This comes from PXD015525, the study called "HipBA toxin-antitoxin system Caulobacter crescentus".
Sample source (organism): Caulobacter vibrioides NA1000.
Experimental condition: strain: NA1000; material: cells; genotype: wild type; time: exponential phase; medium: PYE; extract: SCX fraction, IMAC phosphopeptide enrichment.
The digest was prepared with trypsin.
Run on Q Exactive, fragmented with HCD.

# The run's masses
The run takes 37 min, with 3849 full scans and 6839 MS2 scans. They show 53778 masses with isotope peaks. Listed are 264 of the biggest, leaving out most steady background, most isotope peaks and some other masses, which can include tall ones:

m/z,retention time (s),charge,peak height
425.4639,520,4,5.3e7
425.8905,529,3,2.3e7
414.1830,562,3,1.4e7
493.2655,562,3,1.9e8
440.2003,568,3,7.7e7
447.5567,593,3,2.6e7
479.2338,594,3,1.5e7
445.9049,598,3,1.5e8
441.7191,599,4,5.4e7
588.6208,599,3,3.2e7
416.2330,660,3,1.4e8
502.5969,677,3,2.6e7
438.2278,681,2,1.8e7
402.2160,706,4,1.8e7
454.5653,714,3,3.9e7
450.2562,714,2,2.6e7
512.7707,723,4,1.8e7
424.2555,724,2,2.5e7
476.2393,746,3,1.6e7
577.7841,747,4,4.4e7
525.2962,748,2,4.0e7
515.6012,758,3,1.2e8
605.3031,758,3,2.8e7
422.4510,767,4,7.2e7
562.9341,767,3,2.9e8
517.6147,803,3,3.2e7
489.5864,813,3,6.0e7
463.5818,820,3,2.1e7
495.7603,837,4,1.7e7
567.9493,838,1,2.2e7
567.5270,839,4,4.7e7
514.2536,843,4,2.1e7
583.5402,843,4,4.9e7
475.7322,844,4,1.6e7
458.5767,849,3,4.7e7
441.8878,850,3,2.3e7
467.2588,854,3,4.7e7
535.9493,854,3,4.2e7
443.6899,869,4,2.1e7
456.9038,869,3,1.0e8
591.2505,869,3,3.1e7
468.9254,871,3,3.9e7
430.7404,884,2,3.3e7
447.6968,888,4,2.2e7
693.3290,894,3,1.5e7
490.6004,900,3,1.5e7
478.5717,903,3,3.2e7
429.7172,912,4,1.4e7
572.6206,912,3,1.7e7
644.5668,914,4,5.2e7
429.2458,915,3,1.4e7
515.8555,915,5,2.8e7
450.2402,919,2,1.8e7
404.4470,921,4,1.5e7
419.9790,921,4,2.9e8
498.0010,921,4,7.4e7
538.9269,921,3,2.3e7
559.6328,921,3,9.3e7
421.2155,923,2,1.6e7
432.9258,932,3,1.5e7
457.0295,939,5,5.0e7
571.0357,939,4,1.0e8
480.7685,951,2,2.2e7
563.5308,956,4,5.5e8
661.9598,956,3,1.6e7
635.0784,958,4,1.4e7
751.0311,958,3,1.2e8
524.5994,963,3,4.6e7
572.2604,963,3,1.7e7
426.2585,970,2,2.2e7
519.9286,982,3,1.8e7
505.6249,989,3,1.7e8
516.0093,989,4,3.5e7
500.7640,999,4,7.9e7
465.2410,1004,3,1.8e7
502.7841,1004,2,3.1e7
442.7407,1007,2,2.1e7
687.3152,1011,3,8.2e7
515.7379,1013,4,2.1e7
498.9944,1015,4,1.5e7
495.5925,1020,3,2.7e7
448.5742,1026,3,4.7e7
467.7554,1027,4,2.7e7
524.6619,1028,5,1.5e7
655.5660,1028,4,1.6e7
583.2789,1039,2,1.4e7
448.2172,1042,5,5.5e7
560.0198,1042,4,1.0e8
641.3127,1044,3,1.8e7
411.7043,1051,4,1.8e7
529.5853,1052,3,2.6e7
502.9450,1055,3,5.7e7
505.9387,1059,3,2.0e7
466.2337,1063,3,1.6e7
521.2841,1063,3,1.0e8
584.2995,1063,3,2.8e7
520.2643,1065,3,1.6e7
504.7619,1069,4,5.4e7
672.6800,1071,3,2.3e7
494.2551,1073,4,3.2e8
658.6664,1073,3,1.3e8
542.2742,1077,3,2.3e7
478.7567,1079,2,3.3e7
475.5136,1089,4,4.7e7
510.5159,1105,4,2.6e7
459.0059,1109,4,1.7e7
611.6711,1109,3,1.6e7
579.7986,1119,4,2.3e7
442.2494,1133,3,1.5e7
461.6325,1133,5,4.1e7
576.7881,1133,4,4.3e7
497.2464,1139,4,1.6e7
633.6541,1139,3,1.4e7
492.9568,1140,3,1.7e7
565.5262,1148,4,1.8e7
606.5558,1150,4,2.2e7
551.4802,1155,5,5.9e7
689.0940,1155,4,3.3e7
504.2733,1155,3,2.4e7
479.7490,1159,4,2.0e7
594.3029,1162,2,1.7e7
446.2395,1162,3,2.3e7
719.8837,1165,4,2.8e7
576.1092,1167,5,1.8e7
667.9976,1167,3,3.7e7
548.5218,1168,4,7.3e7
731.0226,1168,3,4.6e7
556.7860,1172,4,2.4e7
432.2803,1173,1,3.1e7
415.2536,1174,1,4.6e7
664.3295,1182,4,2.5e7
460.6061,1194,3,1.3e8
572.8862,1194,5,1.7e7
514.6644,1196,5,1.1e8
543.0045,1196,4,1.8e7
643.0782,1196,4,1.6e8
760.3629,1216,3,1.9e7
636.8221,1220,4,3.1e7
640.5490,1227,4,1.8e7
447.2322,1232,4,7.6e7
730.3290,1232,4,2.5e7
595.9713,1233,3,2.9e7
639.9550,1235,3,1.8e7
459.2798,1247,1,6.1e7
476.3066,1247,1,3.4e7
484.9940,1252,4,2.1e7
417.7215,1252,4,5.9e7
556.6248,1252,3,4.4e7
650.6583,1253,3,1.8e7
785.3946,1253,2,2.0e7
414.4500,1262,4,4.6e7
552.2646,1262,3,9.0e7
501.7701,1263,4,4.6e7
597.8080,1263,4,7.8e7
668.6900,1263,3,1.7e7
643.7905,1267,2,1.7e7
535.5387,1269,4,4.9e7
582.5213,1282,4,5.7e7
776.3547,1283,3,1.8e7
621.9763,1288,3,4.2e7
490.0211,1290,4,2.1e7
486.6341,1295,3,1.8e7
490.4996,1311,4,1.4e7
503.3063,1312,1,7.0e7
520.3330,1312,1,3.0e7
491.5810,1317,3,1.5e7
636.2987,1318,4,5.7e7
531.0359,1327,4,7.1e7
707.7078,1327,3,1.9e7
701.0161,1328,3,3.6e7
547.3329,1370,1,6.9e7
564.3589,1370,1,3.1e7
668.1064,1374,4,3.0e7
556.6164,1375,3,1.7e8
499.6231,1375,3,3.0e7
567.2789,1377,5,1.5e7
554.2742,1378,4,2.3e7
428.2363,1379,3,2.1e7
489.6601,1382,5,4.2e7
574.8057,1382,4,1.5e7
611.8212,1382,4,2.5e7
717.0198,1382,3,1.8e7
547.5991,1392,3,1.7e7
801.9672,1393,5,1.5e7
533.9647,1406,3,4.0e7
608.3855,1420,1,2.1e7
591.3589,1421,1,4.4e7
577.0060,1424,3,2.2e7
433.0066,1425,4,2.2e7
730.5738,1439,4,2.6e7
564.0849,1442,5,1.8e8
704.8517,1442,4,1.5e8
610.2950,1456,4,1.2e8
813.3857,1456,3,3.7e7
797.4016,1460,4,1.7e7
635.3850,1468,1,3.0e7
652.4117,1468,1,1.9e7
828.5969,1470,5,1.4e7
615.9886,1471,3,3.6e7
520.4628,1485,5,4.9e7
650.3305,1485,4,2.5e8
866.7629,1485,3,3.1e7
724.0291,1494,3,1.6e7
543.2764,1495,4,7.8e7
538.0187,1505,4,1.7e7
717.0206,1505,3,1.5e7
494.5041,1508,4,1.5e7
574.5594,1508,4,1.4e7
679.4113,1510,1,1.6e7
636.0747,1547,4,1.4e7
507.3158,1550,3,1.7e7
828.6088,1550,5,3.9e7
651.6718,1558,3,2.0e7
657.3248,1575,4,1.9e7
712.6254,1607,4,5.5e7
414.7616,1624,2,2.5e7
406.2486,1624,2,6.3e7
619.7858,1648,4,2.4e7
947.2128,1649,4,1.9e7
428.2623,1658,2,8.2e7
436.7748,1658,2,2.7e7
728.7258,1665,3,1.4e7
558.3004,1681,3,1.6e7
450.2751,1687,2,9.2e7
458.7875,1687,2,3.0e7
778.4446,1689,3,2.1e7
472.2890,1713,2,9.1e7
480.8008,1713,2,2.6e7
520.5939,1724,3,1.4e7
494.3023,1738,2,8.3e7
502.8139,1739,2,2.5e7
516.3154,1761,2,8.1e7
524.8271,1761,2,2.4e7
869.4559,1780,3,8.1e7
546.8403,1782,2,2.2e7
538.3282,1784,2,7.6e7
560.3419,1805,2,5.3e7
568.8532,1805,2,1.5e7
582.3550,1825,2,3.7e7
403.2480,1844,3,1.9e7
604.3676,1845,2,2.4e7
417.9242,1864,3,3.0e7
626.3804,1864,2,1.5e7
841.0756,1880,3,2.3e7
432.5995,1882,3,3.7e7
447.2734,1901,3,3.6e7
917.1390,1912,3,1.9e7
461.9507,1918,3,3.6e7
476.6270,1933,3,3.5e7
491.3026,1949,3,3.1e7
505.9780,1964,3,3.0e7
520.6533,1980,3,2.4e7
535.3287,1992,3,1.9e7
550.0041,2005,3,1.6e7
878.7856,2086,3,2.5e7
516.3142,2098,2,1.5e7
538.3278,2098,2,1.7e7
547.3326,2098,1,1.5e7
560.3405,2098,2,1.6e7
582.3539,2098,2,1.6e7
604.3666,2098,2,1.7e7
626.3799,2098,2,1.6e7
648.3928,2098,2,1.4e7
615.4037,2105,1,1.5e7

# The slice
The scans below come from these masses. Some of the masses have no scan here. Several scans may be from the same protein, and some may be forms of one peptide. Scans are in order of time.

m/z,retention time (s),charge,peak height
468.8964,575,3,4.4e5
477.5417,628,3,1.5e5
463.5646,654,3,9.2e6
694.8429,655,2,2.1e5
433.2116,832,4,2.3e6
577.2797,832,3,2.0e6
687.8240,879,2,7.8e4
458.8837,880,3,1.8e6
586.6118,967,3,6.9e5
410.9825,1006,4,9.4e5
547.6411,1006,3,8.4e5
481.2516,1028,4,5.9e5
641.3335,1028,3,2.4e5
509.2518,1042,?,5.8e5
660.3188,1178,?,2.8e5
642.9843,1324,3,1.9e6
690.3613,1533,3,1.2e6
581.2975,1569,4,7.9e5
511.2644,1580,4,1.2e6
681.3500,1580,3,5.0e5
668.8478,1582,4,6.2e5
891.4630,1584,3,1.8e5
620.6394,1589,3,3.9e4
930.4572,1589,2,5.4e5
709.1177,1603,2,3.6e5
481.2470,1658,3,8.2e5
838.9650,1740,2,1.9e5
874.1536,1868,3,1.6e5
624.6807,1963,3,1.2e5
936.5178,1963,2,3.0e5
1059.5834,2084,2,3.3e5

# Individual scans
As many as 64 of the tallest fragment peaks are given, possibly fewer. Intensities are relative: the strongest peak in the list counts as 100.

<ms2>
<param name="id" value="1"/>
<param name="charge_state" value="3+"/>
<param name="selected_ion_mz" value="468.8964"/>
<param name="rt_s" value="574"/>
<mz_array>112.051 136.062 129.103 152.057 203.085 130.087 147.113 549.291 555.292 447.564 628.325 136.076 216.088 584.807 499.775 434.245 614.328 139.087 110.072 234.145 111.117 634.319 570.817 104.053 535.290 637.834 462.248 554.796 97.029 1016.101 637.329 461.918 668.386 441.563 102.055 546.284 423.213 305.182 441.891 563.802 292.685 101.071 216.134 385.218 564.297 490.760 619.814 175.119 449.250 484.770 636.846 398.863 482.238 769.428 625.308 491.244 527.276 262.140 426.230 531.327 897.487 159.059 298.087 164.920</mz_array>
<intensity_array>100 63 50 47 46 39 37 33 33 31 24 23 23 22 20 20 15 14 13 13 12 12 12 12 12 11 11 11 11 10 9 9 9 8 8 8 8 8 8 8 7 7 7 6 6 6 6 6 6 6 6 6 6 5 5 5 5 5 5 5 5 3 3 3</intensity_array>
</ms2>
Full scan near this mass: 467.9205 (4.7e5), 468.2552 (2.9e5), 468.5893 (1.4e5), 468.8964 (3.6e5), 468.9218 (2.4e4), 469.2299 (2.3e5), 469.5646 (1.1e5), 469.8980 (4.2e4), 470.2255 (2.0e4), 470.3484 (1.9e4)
Candidate peptides:
- MM(ox)QTGATHRIDK - 0.65
- M(ox)MQTGATHRIDK - 0.30
Too few site-determining ions to place the modification firmly.
Source protein: Elongation factor 4 (lepA, B8H2Z7)
Annotation for the leading candidate:
101.071	imm. Q
104.053	imm. M
110.072	imm. H
129.103	y1-H2O
130.087	y1-NH3
147.113	y1
262.140	y2
385.218	y6²⁺
447.564	parent-CH4SO³⁺
449.250	y8²⁺
490.760	y9-H2O²⁺
499.775	y9²⁺
531.327	y4
554.796	y10-H2O²⁺
555.292	y10-NH3²⁺
563.802	y10²⁺
628.325	y11-H2O²⁺
637.329	y11²⁺
637.834	y11²⁺+i
668.386	y5
769.428	y6
897.487	y8

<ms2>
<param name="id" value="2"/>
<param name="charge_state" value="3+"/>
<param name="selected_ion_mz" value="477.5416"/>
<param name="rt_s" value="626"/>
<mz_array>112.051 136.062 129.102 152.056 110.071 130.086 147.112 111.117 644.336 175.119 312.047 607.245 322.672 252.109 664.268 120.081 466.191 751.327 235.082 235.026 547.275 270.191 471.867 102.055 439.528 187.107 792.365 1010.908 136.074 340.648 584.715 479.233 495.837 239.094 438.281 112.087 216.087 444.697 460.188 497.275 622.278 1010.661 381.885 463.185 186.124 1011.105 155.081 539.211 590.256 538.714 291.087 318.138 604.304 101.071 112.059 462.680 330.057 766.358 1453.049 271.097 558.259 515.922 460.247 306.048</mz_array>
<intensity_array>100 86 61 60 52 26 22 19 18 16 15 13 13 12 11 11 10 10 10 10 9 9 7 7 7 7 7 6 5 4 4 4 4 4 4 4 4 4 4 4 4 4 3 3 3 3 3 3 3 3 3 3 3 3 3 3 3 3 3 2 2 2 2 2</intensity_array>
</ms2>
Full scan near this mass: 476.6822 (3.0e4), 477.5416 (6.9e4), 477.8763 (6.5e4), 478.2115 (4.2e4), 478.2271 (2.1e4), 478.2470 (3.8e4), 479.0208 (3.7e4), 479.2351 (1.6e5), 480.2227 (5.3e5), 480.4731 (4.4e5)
Candidate peptides: unknown

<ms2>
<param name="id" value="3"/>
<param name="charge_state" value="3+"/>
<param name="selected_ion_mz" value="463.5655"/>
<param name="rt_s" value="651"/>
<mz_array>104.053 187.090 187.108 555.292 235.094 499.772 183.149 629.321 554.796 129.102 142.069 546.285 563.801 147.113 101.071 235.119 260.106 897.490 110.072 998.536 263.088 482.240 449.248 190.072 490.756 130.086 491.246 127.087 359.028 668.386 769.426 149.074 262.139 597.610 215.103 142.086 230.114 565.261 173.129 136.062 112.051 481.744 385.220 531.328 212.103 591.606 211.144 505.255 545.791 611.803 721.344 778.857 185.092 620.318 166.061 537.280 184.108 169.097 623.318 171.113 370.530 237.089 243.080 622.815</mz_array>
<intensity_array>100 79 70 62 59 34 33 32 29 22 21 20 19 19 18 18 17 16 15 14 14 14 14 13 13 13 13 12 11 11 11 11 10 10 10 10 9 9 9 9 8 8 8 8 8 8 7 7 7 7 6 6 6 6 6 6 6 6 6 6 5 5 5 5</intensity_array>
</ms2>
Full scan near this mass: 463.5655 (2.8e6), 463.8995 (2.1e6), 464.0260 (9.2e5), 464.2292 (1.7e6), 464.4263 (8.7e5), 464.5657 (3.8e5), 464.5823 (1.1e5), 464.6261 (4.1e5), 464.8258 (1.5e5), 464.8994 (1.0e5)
Candidate peptides:
- MMQTGATHRIDK - 0.99
Source protein: Elongation factor 4 (lepA, B8H2Z7)
Annotation:
101.071	imm. Q
104.053	imm. M
110.072	imm. H
129.102	y1-H2O
130.086	y1-NH3
147.113	y1
212.103	internal-QT-H2O
230.114	internal-QT
235.094	a2
260.106	internal-MQ
262.139	y2
263.088	b2
385.220	y6²⁺
449.248	y8²⁺
499.772	y9²⁺
531.328	y4
554.796	y10-H2O²⁺
555.292	y10-NH3²⁺
563.801	y10²⁺
620.318	y11-H2O²⁺
629.321	y11²⁺
668.386	y5
769.426	y6
897.490	y8
998.536	y9

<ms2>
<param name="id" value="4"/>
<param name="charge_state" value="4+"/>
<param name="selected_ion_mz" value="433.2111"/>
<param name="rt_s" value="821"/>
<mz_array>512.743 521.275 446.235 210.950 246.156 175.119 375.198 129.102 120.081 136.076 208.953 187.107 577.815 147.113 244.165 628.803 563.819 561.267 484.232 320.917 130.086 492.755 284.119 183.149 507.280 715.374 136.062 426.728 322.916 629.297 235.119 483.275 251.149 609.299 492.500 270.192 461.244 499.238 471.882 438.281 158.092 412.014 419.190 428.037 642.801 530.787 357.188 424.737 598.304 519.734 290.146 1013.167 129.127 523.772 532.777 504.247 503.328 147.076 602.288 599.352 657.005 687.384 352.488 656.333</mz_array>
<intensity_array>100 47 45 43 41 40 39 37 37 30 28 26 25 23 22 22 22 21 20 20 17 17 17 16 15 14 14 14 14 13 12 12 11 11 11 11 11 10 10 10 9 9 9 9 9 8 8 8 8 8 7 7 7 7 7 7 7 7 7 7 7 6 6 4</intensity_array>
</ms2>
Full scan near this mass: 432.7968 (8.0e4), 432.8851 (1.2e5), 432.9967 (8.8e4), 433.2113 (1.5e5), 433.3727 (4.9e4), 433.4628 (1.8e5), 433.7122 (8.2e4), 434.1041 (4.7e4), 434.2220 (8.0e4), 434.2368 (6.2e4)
Candidate peptides:
- SRGAETLHDGPYAEAR - 0.99
Source protein: YCII-related domain protein (CCNA_00394, A0A0H3C3I1)
Annotation:
136.076	imm. Y
158.092	y1-NH3
175.119	y1
246.156	y2
357.188	y3-H2O
375.198	y3
446.235	y4
484.232	b9²⁺
512.743	b10²⁺
561.267	b11²⁺
602.288	b6
609.299	y5
642.801	b12²⁺
715.374	b7

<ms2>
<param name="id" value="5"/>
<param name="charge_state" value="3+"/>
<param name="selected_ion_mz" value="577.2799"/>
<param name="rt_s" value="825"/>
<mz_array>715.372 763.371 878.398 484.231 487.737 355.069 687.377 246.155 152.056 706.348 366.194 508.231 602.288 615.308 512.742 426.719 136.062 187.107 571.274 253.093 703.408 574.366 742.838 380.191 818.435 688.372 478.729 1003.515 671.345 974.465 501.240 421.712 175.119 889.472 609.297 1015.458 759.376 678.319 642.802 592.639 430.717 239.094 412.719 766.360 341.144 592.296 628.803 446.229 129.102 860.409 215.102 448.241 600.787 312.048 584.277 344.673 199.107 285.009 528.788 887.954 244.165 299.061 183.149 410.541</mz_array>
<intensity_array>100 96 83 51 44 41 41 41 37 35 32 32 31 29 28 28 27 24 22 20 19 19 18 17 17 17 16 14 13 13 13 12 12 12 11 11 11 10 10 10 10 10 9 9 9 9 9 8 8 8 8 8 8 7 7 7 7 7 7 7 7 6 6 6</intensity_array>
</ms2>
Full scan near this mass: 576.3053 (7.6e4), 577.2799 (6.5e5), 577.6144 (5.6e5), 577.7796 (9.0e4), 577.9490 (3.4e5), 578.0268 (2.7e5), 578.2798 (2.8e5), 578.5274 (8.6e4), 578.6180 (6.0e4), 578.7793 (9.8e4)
The same neutral mass as scan 4, in a different charge state and at about the same time. The peaks in common include scan 4's b6, b7, b9²⁺, b10²⁺, b12²⁺, y1, y2 and y5.
Candidate peptides:
- SRGAETLHDGPYAEAR - 0.99
Source protein: YCII-related domain protein (CCNA_00394, A0A0H3C3I1)
Annotation:
175.119	y1
246.155	y2
253.093	internal-HD
344.673	y6-H2O²⁺
426.719	b8²⁺
484.231	b9²⁺
501.240	b5
508.231	y9²⁺
512.742	b10²⁺
571.274	parent-H2O³⁺
584.277	b6-H2O
602.288	b6
609.297	y5
642.802	b12²⁺
678.319	b13²⁺
687.377	a7
706.348	y6
715.372	b7
742.838	b14²⁺
763.371	y7
878.398	y8
1015.458	y9

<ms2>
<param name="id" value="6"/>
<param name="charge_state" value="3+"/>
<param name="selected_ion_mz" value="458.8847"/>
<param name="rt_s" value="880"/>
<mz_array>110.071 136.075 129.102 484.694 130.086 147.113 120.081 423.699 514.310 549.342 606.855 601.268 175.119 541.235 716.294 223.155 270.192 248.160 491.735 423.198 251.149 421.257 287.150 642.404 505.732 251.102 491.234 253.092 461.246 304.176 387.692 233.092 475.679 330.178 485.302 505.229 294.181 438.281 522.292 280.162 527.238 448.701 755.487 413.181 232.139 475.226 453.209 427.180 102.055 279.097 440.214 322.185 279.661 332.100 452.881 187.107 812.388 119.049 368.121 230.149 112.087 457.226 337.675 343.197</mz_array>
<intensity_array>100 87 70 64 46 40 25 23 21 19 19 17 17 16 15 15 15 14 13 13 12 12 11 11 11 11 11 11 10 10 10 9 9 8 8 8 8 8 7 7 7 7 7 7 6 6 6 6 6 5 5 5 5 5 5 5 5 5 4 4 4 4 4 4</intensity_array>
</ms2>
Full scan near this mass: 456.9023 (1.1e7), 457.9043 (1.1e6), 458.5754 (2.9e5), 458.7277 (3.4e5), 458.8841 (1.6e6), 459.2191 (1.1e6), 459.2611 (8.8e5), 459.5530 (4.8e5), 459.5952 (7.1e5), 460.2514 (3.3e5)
Candidate peptides:
- NRNTDDHDLFK - 0.99
Source protein: Uncharacterized protein (CA606_05950, A0A290MJG1)
Annotation:
110.071	imm. H
112.087	imm. R-NH3
120.081	imm. F
129.102	y1-H2O
130.086	y1-NH3
147.113	y1
294.181	y2
330.178	y5²⁺
368.121	internal-DDH
387.692	y6²⁺
427.180	b7²⁺
452.881	parent-H2O³⁺
453.209	parent-NH3³⁺
484.694	b8²⁺
522.292	y4
541.235	b9²⁺
601.268	b5
716.294	b6

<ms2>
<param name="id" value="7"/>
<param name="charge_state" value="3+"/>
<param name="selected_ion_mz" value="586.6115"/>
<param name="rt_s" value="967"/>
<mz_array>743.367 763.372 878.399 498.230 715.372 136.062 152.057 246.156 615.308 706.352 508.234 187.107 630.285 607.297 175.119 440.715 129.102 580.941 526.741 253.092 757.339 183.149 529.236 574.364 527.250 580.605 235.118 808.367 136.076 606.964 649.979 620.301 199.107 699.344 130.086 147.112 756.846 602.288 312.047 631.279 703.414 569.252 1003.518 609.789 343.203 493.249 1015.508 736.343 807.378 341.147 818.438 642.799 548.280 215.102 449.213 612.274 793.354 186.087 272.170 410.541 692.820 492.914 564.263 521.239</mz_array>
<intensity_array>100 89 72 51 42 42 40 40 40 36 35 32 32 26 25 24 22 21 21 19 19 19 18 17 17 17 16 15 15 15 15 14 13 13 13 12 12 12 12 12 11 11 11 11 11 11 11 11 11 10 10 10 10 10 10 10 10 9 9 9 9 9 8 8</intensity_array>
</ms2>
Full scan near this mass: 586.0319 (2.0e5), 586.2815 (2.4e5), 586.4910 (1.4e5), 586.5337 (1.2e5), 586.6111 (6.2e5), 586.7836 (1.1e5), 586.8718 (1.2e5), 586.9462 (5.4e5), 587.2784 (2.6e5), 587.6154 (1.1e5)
Against scan 5, the neutral mass is about 27.99 Da heavier. Recurring here: that scan's y1, y2, y6, y7, y8 and y9²⁺. Shifted by that mass, divided by the ion's charge: that scan's b5 to 529.236, b6 to 630.285, b7 to 743.367, b8²⁺ to 440.715, b9²⁺ to 498.230.
Candidate peptides:
- (fo)-SRGAETLHDGPYAEAR - 0.60
- S(fo)RGAETLHDGPYAEAR - 0.05
Too few site-determining ions to place the modification firmly.
Source protein: YCII-related domain protein (CCNA_00394, A0A0H3C3I1), if the peptide is right
Annotation for the leading candidate:
136.076	imm. Y
175.119	y1
246.156	y2
253.092	internal-HD
440.715	b8²⁺
498.230	b9²⁺
508.234	y9²⁺
526.741	b10²⁺
529.236	b5
580.605	parent-H2O³⁺
580.941	parent-NH3³⁺
602.288	a6
612.274	b6-H2O
630.285	b6
706.352	y6
715.372	a7
743.367	b7
756.846	b14²⁺
763.372	y7
878.399	y8

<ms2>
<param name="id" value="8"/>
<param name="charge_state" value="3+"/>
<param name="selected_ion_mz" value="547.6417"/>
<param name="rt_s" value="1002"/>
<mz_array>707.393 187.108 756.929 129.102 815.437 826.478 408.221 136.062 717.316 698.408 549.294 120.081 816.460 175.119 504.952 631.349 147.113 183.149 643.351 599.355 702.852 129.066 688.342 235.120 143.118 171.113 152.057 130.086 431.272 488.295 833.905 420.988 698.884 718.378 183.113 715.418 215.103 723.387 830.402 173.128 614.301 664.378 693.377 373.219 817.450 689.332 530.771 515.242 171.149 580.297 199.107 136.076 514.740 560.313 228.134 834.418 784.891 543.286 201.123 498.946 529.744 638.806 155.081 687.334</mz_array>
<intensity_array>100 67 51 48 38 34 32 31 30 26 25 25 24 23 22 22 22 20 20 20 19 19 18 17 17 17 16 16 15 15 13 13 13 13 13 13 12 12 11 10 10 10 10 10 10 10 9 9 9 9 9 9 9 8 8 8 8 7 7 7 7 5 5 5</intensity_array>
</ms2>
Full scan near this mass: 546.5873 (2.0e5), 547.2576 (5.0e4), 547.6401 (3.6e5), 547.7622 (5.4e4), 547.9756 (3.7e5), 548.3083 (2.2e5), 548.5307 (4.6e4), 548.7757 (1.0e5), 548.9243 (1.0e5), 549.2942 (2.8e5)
Candidate peptides:
- GAVSLRLEPSAEQRK - 0.99
Source protein: DNA-binding protein (CCNA_01430, A0A0H3C6I2)
Annotation:
129.066	b2
129.102	y1-H2O
130.086	y1-NH3
147.113	y1
228.134	b3
408.221	y7²⁺
431.272	y3
504.952	y13³⁺
543.286	y4-NH3
560.313	y4
631.349	y5
698.884	y12-NH3²⁺
707.393	y12²⁺
718.378	y6
756.929	y13²⁺
815.437	y7
826.478	b8

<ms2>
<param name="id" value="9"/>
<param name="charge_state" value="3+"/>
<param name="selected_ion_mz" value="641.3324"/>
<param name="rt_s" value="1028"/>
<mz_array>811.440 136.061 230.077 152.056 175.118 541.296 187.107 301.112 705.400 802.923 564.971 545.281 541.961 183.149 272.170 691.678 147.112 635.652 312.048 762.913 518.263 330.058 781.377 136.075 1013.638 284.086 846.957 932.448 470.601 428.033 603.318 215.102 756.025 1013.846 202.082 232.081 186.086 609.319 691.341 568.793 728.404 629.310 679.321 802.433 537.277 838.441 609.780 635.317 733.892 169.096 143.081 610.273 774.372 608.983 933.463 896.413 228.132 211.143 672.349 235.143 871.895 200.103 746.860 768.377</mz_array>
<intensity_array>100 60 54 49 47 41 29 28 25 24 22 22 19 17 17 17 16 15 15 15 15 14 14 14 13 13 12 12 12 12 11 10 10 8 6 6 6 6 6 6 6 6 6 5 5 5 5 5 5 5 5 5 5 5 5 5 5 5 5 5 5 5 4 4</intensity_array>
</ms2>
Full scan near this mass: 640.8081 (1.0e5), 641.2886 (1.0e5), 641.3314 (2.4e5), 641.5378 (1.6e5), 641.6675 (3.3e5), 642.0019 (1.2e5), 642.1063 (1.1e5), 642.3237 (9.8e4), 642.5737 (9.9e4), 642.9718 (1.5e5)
Candidate peptides:
- NDAPDEGAELRAPVGVRR - 0.90
Source protein: Helix-turn-helix DNA-binding protein RodZ (rodZ, A0A0H3C4V7)
Annotation:
175.118	y1
202.082	a2
230.077	b2
284.086	b3-NH3
301.112	b3
541.296	y15³⁺
564.971	y16³⁺
603.318	y17³⁺
635.652	parent-NH3³⁺
705.400	y13²⁺
746.860	b15²⁺
762.913	y14²⁺
802.433	y15-H2O²⁺
802.923	y15-NH3²⁺
811.440	y15²⁺
838.441	y16-NH3²⁺
846.957	y16²⁺

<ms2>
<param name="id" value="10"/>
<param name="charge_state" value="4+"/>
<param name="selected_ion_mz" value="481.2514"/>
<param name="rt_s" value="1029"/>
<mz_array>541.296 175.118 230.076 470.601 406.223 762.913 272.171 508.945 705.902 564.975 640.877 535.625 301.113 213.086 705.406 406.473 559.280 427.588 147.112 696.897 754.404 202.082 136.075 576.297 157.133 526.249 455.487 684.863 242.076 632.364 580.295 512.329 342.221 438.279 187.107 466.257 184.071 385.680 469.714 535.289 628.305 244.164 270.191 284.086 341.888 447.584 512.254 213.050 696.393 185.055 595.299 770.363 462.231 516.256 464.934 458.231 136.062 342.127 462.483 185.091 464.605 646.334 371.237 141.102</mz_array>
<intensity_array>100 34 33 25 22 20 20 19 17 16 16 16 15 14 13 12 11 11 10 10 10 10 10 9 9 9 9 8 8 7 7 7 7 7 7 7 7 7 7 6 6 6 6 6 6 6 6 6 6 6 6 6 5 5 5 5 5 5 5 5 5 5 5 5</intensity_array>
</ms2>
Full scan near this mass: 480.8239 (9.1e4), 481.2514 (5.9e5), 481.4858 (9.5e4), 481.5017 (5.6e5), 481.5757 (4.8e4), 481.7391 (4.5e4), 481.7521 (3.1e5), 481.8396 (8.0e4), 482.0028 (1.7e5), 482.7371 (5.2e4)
The same neutral mass as scan 9, in a different charge state and at about the same time. Recurring here: that scan's b2, b3, y1, y13²⁺, y14²⁺, y15³⁺ and y16³⁺.
Candidate peptides:
- NDAPDEGAELRAPVGVRR - 0.90
Source protein: Helix-turn-helix DNA-binding protein RodZ (rodZ, A0A0H3C4V7)
Annotation:
175.118	y1
185.091	internal-PD-CO
202.082	a2
213.050	b2-NH3
213.086	internal-PD
230.076	b2
270.191	internal-LR
284.086	b3-NH3
301.113	b3
341.888	y9³⁺
342.127	internal-PDE
342.221	y6²⁺
406.223	y15⁴⁺
406.473	y15⁴⁺+i
427.588	y12³⁺
438.279	internal-LRAP
470.601	y13³⁺
508.945	y14³⁺
512.329	y9²⁺
541.296	y15³⁺
564.975	y16³⁺
632.364	y12-NH3²⁺
640.877	y12²⁺
696.393	y13-H2O²⁺
705.406	y13²⁺
705.902	y13²⁺+i
754.404	y14-NH3²⁺
762.913	y14²⁺

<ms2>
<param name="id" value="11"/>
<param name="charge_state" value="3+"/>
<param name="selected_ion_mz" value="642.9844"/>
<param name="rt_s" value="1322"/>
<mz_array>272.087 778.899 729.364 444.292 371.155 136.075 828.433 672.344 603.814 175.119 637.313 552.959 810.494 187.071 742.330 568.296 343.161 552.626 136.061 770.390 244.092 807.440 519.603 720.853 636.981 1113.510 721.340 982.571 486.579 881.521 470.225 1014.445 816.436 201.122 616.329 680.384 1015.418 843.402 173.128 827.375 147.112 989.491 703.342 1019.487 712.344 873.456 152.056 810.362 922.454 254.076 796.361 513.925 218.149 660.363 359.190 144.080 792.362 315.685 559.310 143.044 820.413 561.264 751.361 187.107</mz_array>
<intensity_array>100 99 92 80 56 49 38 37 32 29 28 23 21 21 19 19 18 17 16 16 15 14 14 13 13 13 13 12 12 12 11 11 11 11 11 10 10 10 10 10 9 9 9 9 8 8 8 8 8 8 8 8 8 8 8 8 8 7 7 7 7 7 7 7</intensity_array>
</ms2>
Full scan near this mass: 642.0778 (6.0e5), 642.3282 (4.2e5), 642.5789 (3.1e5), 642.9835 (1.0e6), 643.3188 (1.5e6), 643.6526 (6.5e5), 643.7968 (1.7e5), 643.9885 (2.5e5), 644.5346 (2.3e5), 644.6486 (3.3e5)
Candidate peptides: none found

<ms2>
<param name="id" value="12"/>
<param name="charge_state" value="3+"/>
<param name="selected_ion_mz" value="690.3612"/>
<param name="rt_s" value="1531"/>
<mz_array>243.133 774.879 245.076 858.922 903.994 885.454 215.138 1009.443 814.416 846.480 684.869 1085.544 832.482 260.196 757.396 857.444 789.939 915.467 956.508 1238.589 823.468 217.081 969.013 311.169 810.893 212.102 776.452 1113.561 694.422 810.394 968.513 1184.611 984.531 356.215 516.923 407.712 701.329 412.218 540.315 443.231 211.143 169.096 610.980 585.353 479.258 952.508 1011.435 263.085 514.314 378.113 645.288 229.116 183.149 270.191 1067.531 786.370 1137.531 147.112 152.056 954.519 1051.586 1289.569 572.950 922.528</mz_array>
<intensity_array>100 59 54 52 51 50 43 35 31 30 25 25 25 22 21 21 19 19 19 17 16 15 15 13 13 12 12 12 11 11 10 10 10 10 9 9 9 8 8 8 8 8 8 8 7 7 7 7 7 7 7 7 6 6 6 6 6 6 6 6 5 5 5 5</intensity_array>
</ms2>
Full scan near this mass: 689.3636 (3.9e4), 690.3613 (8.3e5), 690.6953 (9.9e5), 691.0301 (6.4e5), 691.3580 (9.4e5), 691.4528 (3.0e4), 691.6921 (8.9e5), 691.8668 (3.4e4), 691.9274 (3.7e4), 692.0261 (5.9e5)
Candidate peptides:
- RIPFAGDGAVEVRPIIDED - 0.99
Source protein: YCII-related domain protein (CCNA_00394, A0A0H3C3I1)
Annotation:
183.149	internal-IP-CO
211.143	internal-IP
229.116	internal-VE
245.076	y2-H2O
263.085	y2
270.191	b2
378.113	y3
407.712	b8²⁺
443.231	b9²⁺
514.314	b4
585.353	b5
684.869	b13²⁺
701.329	y6
757.396	b7
789.939	b15²⁺
814.416	b8
846.480	b16²⁺
885.454	b9
903.994	b17²⁺
956.508	y8
968.513	b18²⁺
969.013	b18²⁺+i
984.531	b10
1067.531	y9-H2O
1085.544	y9
1113.561	b11
1184.611	y10

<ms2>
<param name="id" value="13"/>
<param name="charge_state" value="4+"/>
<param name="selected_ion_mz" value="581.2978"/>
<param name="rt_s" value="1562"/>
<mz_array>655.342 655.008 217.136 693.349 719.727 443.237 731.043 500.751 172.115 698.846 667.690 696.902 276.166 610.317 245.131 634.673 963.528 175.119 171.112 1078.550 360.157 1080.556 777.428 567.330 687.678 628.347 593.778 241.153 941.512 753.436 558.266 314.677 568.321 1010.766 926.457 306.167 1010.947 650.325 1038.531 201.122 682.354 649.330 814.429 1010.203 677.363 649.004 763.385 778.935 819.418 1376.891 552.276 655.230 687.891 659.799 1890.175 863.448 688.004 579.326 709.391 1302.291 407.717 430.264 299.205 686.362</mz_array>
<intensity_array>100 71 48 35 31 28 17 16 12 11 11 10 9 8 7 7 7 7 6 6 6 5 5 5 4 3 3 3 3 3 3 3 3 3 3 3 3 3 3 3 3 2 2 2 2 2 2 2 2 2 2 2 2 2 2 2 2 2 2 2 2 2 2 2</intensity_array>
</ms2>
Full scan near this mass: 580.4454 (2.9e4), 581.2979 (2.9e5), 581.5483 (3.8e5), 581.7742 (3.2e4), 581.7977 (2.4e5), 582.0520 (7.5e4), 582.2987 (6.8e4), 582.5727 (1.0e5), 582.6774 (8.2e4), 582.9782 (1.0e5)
Candidate peptides:
- MIDPARLEPLADDAWPARER - 0.99
Source protein: Acetyltransferase (CCNA_02292, A0A0H3CA20)
Annotation:
175.119	y1
217.136	a2
245.131	b2
306.167	y5-NH3²⁺
314.677	y5²⁺
360.157	b3
407.717	y6²⁺
443.237	y7²⁺
500.751	y8²⁺
558.266	y9²⁺
593.778	y10²⁺
628.347	y5
650.325	y11²⁺
655.008	y17³⁺
655.342	y17³⁺+i
693.349	y18³⁺
698.846	y12²⁺
731.043	y19³⁺
814.429	y6

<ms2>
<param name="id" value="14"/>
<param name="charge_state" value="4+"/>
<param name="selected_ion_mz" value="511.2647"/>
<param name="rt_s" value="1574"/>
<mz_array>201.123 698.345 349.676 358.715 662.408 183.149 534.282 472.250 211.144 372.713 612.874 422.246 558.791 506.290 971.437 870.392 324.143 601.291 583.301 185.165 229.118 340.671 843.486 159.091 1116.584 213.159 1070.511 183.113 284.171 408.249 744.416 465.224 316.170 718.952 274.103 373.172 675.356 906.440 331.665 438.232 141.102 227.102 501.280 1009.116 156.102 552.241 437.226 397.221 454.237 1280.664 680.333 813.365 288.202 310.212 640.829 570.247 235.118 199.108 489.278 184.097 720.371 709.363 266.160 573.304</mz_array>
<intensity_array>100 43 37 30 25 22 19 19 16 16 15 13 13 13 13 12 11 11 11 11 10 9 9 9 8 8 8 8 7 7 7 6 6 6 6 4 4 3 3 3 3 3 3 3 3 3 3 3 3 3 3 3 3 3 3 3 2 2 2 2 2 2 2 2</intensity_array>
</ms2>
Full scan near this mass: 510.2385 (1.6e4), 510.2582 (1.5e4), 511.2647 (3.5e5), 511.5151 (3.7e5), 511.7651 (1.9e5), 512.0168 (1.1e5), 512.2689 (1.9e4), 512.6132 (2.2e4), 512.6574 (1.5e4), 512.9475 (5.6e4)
Candidate peptides:
- DLPLWHPLVTGDPESTHK - 0.99
Source protein: UPF0260 protein CCNA_03385 (CCNA_03385, B8H4M6)
Annotation:
159.091	imm. W
183.149	internal-LP-CO
185.165	internal-LV-CO
199.108	internal-PE-CO
201.123	a2
211.144	internal-LP
213.159	internal-LV
227.102	internal-PE
229.118	b2
235.118	internal-HP
266.160	y2-H2O
274.103	internal-TGD
284.171	y2
310.212	internal-PLV
324.143	internal-WH
340.671	y6-H2O²⁺
349.676	y6²⁺
373.172	internal-VTGD
397.221	internal-PLW
437.226	internal-LWH
454.237	y4-H2O
472.250	y4
534.282	internal-PLWH
552.241	internal-PESTH
583.301	y11-H2O²⁺
601.291	y5
640.829	y12²⁺
680.333	y6-H2O
698.345	y6
709.363	y13²⁺
744.416	internal-PLWHPL
813.365	y7
870.392	y8
971.437	y9
1070.511	y10
1280.664	y12

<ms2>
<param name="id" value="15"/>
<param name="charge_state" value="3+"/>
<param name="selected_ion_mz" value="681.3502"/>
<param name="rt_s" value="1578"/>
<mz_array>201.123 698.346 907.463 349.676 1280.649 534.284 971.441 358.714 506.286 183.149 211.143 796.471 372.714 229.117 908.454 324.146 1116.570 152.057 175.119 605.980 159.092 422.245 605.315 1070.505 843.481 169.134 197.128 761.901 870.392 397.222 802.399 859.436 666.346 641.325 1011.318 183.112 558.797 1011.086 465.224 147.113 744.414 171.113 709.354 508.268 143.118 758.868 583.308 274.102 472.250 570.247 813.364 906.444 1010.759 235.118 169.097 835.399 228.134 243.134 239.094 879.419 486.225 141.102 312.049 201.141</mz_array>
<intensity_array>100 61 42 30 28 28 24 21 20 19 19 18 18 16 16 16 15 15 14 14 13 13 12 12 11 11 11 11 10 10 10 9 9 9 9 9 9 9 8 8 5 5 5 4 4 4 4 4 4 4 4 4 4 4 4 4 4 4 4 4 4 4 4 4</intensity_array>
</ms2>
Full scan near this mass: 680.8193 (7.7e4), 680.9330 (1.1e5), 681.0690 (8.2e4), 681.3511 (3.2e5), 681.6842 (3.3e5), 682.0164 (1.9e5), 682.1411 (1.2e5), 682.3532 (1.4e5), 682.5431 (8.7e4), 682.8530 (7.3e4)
The same neutral mass as scan 14, at another charge and at about the same time. Recurring here: scan 14's y6, y6²⁺, y7, y8, y9, y10, y12 and y13²⁺.
Candidate peptides:
- DLPLWHPLVTGDPESTHK - 0.99
Source protein: UPF0260 protein CCNA_03385 (CCNA_03385, B8H4M6)
Annotation:
147.113	y1
159.092	imm. W
183.149	internal-LP-CO
201.123	a2
211.143	internal-LP
229.117	b2
235.118	internal-HP
274.102	internal-TGD
324.146	internal-WH
349.676	y6²⁺
397.222	internal-PLW
472.250	y4
486.225	y9²⁺
534.284	internal-PLWH
583.308	internal-PLVTGD
605.315	y16³⁺
698.346	y6
709.354	y13²⁺
744.414	internal-PLWHPL
802.399	y14²⁺
813.364	y7
859.436	b7
870.392	y8
907.463	y16²⁺
971.441	y9
1070.505	y10
1280.649	y12

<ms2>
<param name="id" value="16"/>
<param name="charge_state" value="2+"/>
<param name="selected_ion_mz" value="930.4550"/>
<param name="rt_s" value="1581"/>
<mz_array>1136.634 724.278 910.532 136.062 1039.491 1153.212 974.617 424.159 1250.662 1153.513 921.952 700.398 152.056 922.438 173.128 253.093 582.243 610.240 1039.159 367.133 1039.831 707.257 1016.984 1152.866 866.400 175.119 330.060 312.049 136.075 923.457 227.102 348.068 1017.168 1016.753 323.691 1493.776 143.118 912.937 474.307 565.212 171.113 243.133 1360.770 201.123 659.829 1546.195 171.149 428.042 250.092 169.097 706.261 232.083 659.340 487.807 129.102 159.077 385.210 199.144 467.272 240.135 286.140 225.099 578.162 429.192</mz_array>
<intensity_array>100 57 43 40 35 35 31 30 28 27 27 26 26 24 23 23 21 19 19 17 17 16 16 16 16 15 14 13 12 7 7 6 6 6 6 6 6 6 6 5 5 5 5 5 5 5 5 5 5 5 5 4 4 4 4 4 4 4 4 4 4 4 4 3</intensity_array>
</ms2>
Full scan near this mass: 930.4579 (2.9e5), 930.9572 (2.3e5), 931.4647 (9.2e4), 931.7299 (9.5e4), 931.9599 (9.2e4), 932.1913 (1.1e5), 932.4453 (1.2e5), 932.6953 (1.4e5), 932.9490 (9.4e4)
Candidate peptides:
- (fo)-SHNGWNPEPLPESVLR - 0.85
Source protein: Putative NADH dehydrogenase/NAD(P)H nitroreductase CCNA_00059 (CCNA_00059, B8GXF0)
Annotation:
175.119	y1
225.099	a2
227.102	internal-PE
253.093	b2
367.133	b3
424.159	b4
474.307	y4
582.243	a5
610.240	b5
700.398	y6
706.261	b6-H2O
707.257	b6-NH3
724.278	b6
910.532	y8
921.952	parent-NH3²⁺
1136.634	y10
1250.662	y11
1493.776	y13

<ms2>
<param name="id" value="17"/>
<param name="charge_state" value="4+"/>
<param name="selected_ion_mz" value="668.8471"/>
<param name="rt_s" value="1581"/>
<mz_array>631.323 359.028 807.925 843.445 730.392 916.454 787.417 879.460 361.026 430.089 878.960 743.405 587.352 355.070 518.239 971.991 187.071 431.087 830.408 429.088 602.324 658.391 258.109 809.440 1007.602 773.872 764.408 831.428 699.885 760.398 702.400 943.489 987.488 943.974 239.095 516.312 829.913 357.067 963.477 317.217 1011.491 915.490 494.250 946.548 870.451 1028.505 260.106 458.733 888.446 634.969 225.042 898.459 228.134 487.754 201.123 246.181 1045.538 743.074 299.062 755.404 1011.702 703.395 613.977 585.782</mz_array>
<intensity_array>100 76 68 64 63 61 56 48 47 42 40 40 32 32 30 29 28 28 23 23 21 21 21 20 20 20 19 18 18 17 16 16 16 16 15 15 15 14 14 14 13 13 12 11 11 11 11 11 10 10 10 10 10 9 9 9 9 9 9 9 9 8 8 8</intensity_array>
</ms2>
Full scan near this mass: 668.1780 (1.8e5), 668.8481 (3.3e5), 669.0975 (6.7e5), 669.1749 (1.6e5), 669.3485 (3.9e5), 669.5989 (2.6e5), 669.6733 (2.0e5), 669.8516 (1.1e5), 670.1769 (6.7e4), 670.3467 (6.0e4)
Candidate peptides:
- RMTELVGEAASEDRIVQEAAAQAVK - 0.99
Source protein: YicC-family protein (CCNA_01752, A0A0H3C858)
Annotation:
187.071	internal-GE
228.134	internal-VQ
246.181	y2
258.109	internal-QE
317.217	y3
458.733	b8²⁺
494.250	b9²⁺
516.312	y5
518.239	b4
587.352	y6
631.323	b5
658.391	y7
699.885	y13²⁺
702.400	a6
730.392	b6
755.404	y14-H2O²⁺
764.408	y14²⁺
787.417	b7
807.925	y15²⁺
829.913	b15²⁺
830.408	b15²⁺+i
843.445	y16²⁺
870.451	b16-H2O²⁺
878.960	y17²⁺
879.460	y17²⁺+i
915.490	y9
916.454	b8
943.489	b17²⁺
963.477	y19-NH3²⁺
971.991	y19²⁺
987.488	b9

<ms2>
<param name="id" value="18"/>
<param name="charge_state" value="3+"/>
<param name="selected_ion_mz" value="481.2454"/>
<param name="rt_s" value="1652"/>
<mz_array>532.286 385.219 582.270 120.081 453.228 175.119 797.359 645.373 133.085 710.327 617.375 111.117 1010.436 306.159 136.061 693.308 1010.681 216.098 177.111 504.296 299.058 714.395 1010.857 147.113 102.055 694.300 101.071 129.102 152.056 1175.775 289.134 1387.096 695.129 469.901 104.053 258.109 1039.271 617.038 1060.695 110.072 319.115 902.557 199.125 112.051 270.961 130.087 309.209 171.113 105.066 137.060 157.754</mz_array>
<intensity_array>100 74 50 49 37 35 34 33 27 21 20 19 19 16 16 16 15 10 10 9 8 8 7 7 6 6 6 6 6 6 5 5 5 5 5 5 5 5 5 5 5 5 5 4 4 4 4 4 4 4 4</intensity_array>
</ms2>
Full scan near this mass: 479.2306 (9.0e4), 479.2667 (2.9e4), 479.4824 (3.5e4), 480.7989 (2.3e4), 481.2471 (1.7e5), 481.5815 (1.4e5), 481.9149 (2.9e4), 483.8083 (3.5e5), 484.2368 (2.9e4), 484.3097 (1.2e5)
Candidate peptides:
- RLDFLSQEFMR - 0.99
Source protein: YicC-family protein (CCNA_01752, A0A0H3C858)
Annotation:
101.071	imm. Q
102.055	imm. E
104.053	imm. M
120.081	imm. F
175.119	y1
216.098	internal-SQ
258.109	internal-QE
289.134	y2-NH3
306.159	y2
385.219	b3
453.228	y3
504.296	a4
532.286	b4
582.270	y4
617.375	a5
645.373	b5
693.308	y5-NH3
710.327	y5
714.395	b6-H2O
797.359	y6

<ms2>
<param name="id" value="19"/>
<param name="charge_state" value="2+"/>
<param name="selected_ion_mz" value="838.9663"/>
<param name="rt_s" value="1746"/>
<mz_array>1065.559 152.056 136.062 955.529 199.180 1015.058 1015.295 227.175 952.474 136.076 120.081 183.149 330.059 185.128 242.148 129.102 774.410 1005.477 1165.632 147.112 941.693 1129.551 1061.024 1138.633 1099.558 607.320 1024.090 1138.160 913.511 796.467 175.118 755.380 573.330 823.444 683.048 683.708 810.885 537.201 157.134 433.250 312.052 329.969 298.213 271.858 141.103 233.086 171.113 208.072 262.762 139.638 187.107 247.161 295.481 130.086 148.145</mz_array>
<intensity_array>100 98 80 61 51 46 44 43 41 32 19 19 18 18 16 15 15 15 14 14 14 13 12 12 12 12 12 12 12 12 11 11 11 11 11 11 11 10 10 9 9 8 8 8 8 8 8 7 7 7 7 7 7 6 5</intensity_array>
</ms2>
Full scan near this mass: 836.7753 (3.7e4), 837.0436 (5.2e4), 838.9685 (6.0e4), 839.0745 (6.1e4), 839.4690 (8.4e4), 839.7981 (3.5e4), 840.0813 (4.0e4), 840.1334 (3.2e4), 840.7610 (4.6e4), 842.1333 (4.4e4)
Candidate peptides:
- LLANTVIESYRIDVA - 0.90
Source protein: Phosphoribosylformylglycinamidine synthase subunit PurS (purS, A0A0H3CCH0)
Annotation:
136.076	imm. Y
171.113	y2-H2O
199.180	a2
227.175	b2
298.213	b3
573.330	y5
823.444	y7
952.474	y8
1065.559	y9

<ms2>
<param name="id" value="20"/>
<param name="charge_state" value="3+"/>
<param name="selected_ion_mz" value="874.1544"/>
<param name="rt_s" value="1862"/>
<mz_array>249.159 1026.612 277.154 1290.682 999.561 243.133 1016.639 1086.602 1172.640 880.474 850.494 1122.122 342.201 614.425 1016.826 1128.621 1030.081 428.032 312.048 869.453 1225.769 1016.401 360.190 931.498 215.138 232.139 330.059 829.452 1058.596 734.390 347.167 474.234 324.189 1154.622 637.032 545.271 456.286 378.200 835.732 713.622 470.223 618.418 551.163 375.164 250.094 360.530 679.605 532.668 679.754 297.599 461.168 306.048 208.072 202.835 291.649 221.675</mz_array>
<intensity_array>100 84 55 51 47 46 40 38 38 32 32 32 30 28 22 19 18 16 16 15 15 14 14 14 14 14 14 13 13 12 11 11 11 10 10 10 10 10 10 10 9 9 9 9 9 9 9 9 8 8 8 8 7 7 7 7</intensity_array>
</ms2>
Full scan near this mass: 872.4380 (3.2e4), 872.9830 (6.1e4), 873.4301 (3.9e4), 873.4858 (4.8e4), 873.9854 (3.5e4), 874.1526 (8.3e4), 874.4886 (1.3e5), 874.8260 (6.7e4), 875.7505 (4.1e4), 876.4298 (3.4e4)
Candidate peptides:
- YLTAGGPYVATGMIAKPSLDGLLALK - 0.60
Source protein: YicC-family protein (CCNA_01752, A0A0H3C858), if the peptide is right
Annotation:
249.159	a2
277.154	b2
360.190	b3-H2O
375.164	internal-GGPY
378.200	b3
456.286	y9-H2O²⁺
470.223	internal-PSLDG
545.271	b6-H2O
614.425	y6
1026.612	y10
1086.602	y22²⁺
1122.122	y23²⁺
1172.640	y24²⁺

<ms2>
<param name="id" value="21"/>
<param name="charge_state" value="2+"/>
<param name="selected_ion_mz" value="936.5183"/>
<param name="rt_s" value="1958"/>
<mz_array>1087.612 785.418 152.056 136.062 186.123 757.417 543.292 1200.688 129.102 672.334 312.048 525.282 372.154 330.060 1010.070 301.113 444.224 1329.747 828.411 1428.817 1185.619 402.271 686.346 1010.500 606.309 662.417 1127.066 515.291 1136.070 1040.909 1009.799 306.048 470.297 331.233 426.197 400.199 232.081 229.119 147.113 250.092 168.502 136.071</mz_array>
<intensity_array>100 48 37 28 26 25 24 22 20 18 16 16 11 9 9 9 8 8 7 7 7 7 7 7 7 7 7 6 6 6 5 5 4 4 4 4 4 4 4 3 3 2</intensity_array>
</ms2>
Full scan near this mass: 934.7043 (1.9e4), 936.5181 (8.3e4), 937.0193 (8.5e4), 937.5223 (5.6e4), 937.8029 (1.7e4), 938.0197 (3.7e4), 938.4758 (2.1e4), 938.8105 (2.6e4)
Candidate peptides:
- (pyro)-QFGKVEIPQEAFIAALK - 0.99
Source protein: Elongation factor 4 (lepA, B8H2Z7)
Annotation:
129.102	y1-H2O
147.113	y1
186.123	internal-GK
229.119	internal-VE
331.233	y3
402.271	y4
426.197	internal-PQEA
444.224	b4
470.297	internal-KVEI
525.282	b5-H2O
543.292	b5
662.417	y6
672.334	b6
686.346	internal-PQEAFI
785.418	b7
1087.612	y10
1200.688	y11
1329.747	y12
1428.817	y13

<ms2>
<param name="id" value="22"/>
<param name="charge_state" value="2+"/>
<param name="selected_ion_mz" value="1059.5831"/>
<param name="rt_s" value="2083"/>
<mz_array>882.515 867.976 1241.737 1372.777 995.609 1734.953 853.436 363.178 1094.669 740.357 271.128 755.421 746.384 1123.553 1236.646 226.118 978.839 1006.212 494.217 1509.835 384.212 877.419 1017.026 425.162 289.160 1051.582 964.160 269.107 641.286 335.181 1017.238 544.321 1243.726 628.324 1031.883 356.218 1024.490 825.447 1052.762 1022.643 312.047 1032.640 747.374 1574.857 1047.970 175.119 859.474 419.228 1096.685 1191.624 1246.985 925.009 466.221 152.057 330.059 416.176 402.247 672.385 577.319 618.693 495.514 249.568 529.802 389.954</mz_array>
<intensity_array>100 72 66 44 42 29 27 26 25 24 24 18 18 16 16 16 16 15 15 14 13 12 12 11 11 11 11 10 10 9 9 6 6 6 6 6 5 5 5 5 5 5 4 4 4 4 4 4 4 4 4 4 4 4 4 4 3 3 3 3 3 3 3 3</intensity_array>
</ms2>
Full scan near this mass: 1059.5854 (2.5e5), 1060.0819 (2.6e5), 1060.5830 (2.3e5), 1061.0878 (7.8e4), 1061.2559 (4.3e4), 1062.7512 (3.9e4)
Candidate peptides:
- (fo)-ELIPQHMFVIPIQAAIGGR - 0.80
Source protein: Elongation factor 4 (lepA, B8H2Z7), if the peptide is right
Annotation:
175.119	y1
226.118	internal-PQ
269.107	internal-HM
271.128	b2
289.160	y3
356.218	a3
363.178	internal-PQH
384.212	b3
402.247	y4
416.176	internal-HMF
494.217	internal-PQHM
544.321	y6
641.286	internal-PQHMF
672.385	y7
740.357	internal-PQHMFV
746.384	b6
755.421	y14²⁺
859.474	y16-NH3²⁺
867.976	y16²⁺
877.419	b7
882.515	y9
995.609	y10
1024.490	b8
1094.669	y11
1123.553	b9
1236.646	b10
1241.737	y12
1372.777	y13
1509.835	y14
1574.857	b13
1734.953	y16

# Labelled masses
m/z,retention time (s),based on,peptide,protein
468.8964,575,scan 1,MM(ox)QTGATHRIDK (site uncertain),lepA
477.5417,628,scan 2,unknown,-
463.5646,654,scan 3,MMQTGATHRIDK,lepA
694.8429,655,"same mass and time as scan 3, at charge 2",MMQTGATHRIDK,lepA
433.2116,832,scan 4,SRGAETLHDGPYAEAR,YCII-related domain protein (A0A0H3C3I1)
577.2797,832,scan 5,SRGAETLHDGPYAEAR,YCII-related domain protein (A0A0H3C3I1)
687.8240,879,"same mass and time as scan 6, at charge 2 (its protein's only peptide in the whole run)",NRNTDDHDLFK,Uncharacterized protein (A0A290MJG1) (rests on one peptide)
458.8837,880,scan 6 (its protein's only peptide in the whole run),NRNTDDHDLFK,Uncharacterized protein (A0A290MJG1) (rests on one peptide)
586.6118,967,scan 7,(fo)-SRGAETLHDGPYAEAR (uncertain),"YCII-related domain protein (A0A0H3C3I1), if the peptide is right"
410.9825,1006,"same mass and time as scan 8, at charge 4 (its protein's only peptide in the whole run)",GAVSLRLEPSAEQRK,DNA-binding protein (A0A0H3C6I2) (rests on one peptide)
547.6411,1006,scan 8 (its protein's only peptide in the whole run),GAVSLRLEPSAEQRK,DNA-binding protein (A0A0H3C6I2) (rests on one peptide)
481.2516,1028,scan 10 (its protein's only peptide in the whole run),NDAPDEGAELRAPVGVRR,rodZ (rests on one peptide)
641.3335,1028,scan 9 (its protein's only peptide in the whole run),NDAPDEGAELRAPVGVRR,rodZ (rests on one peptide)
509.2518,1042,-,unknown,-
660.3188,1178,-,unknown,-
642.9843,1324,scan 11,unknown,-
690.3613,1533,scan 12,RIPFAGDGAVEVRPIIDED,YCII-related domain protein (A0A0H3C3I1)
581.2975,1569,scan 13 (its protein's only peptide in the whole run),MIDPARLEPLADDAWPARER,Acetyltransferase (A0A0H3CA20) (rests on one peptide)
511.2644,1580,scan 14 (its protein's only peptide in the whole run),DLPLWHPLVTGDPESTHK,CCNA_03385 (rests on one peptide)
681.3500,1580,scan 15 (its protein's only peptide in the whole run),DLPLWHPLVTGDPESTHK,CCNA_03385 (rests on one peptide)
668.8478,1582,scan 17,RMTELVGEAASEDRIVQEAAAQAVK,YicC-family protein (A0A0H3C858)
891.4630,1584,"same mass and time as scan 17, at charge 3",RMTELVGEAASEDRIVQEAAAQAVK,YicC-family protein (A0A0H3C858)
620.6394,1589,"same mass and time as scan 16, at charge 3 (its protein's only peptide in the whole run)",(fo)-SHNGWNPEPLPESVLR,CCNA_00059 (rests on one peptide)
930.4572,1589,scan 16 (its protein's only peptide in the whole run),(fo)-SHNGWNPEPLPESVLR,CCNA_00059 (rests on one peptide)
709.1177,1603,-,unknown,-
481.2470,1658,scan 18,RLDFLSQEFMR,YicC-family protein (A0A0H3C858)
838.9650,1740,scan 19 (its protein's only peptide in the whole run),LLANTVIESYRIDVA,purS (rests on one peptide)
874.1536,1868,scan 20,YLTAGGPYVATGMIAKPSLDGLLALK (uncertain),"YicC-family protein (A0A0H3C858), if the peptide is right"
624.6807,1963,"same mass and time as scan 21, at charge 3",(pyro)-QFGKVEIPQEAFIAALK,lepA
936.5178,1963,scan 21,(pyro)-QFGKVEIPQEAFIAALK,lepA
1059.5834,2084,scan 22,(fo)-ELIPQHMFVIPIQAAIGGR (uncertain),"lepA, if the peptide is right"

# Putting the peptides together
- Scans 1, 3 and 21: 2 peptides of Elongation factor 4 (lepA, B8H2Z7). These scans cover residues 230-241 and 582-598 of its 602 residues. Scan 22 may belong here too.
- Scans 4, 5 and 12: 2 peptides of YCII-related domain protein (CCNA_00394, A0A0H3C3I1). These scans cover residues 60-75 and 98-116 of its 116 residues. Scan 7 may belong here too.
- Scans 17 and 18: 2 peptides of YicC-family protein (CCNA_01752, A0A0H3C858). These scans cover residues 193-217 and 247-257 of its 293 residues. Scan 20 may belong here too.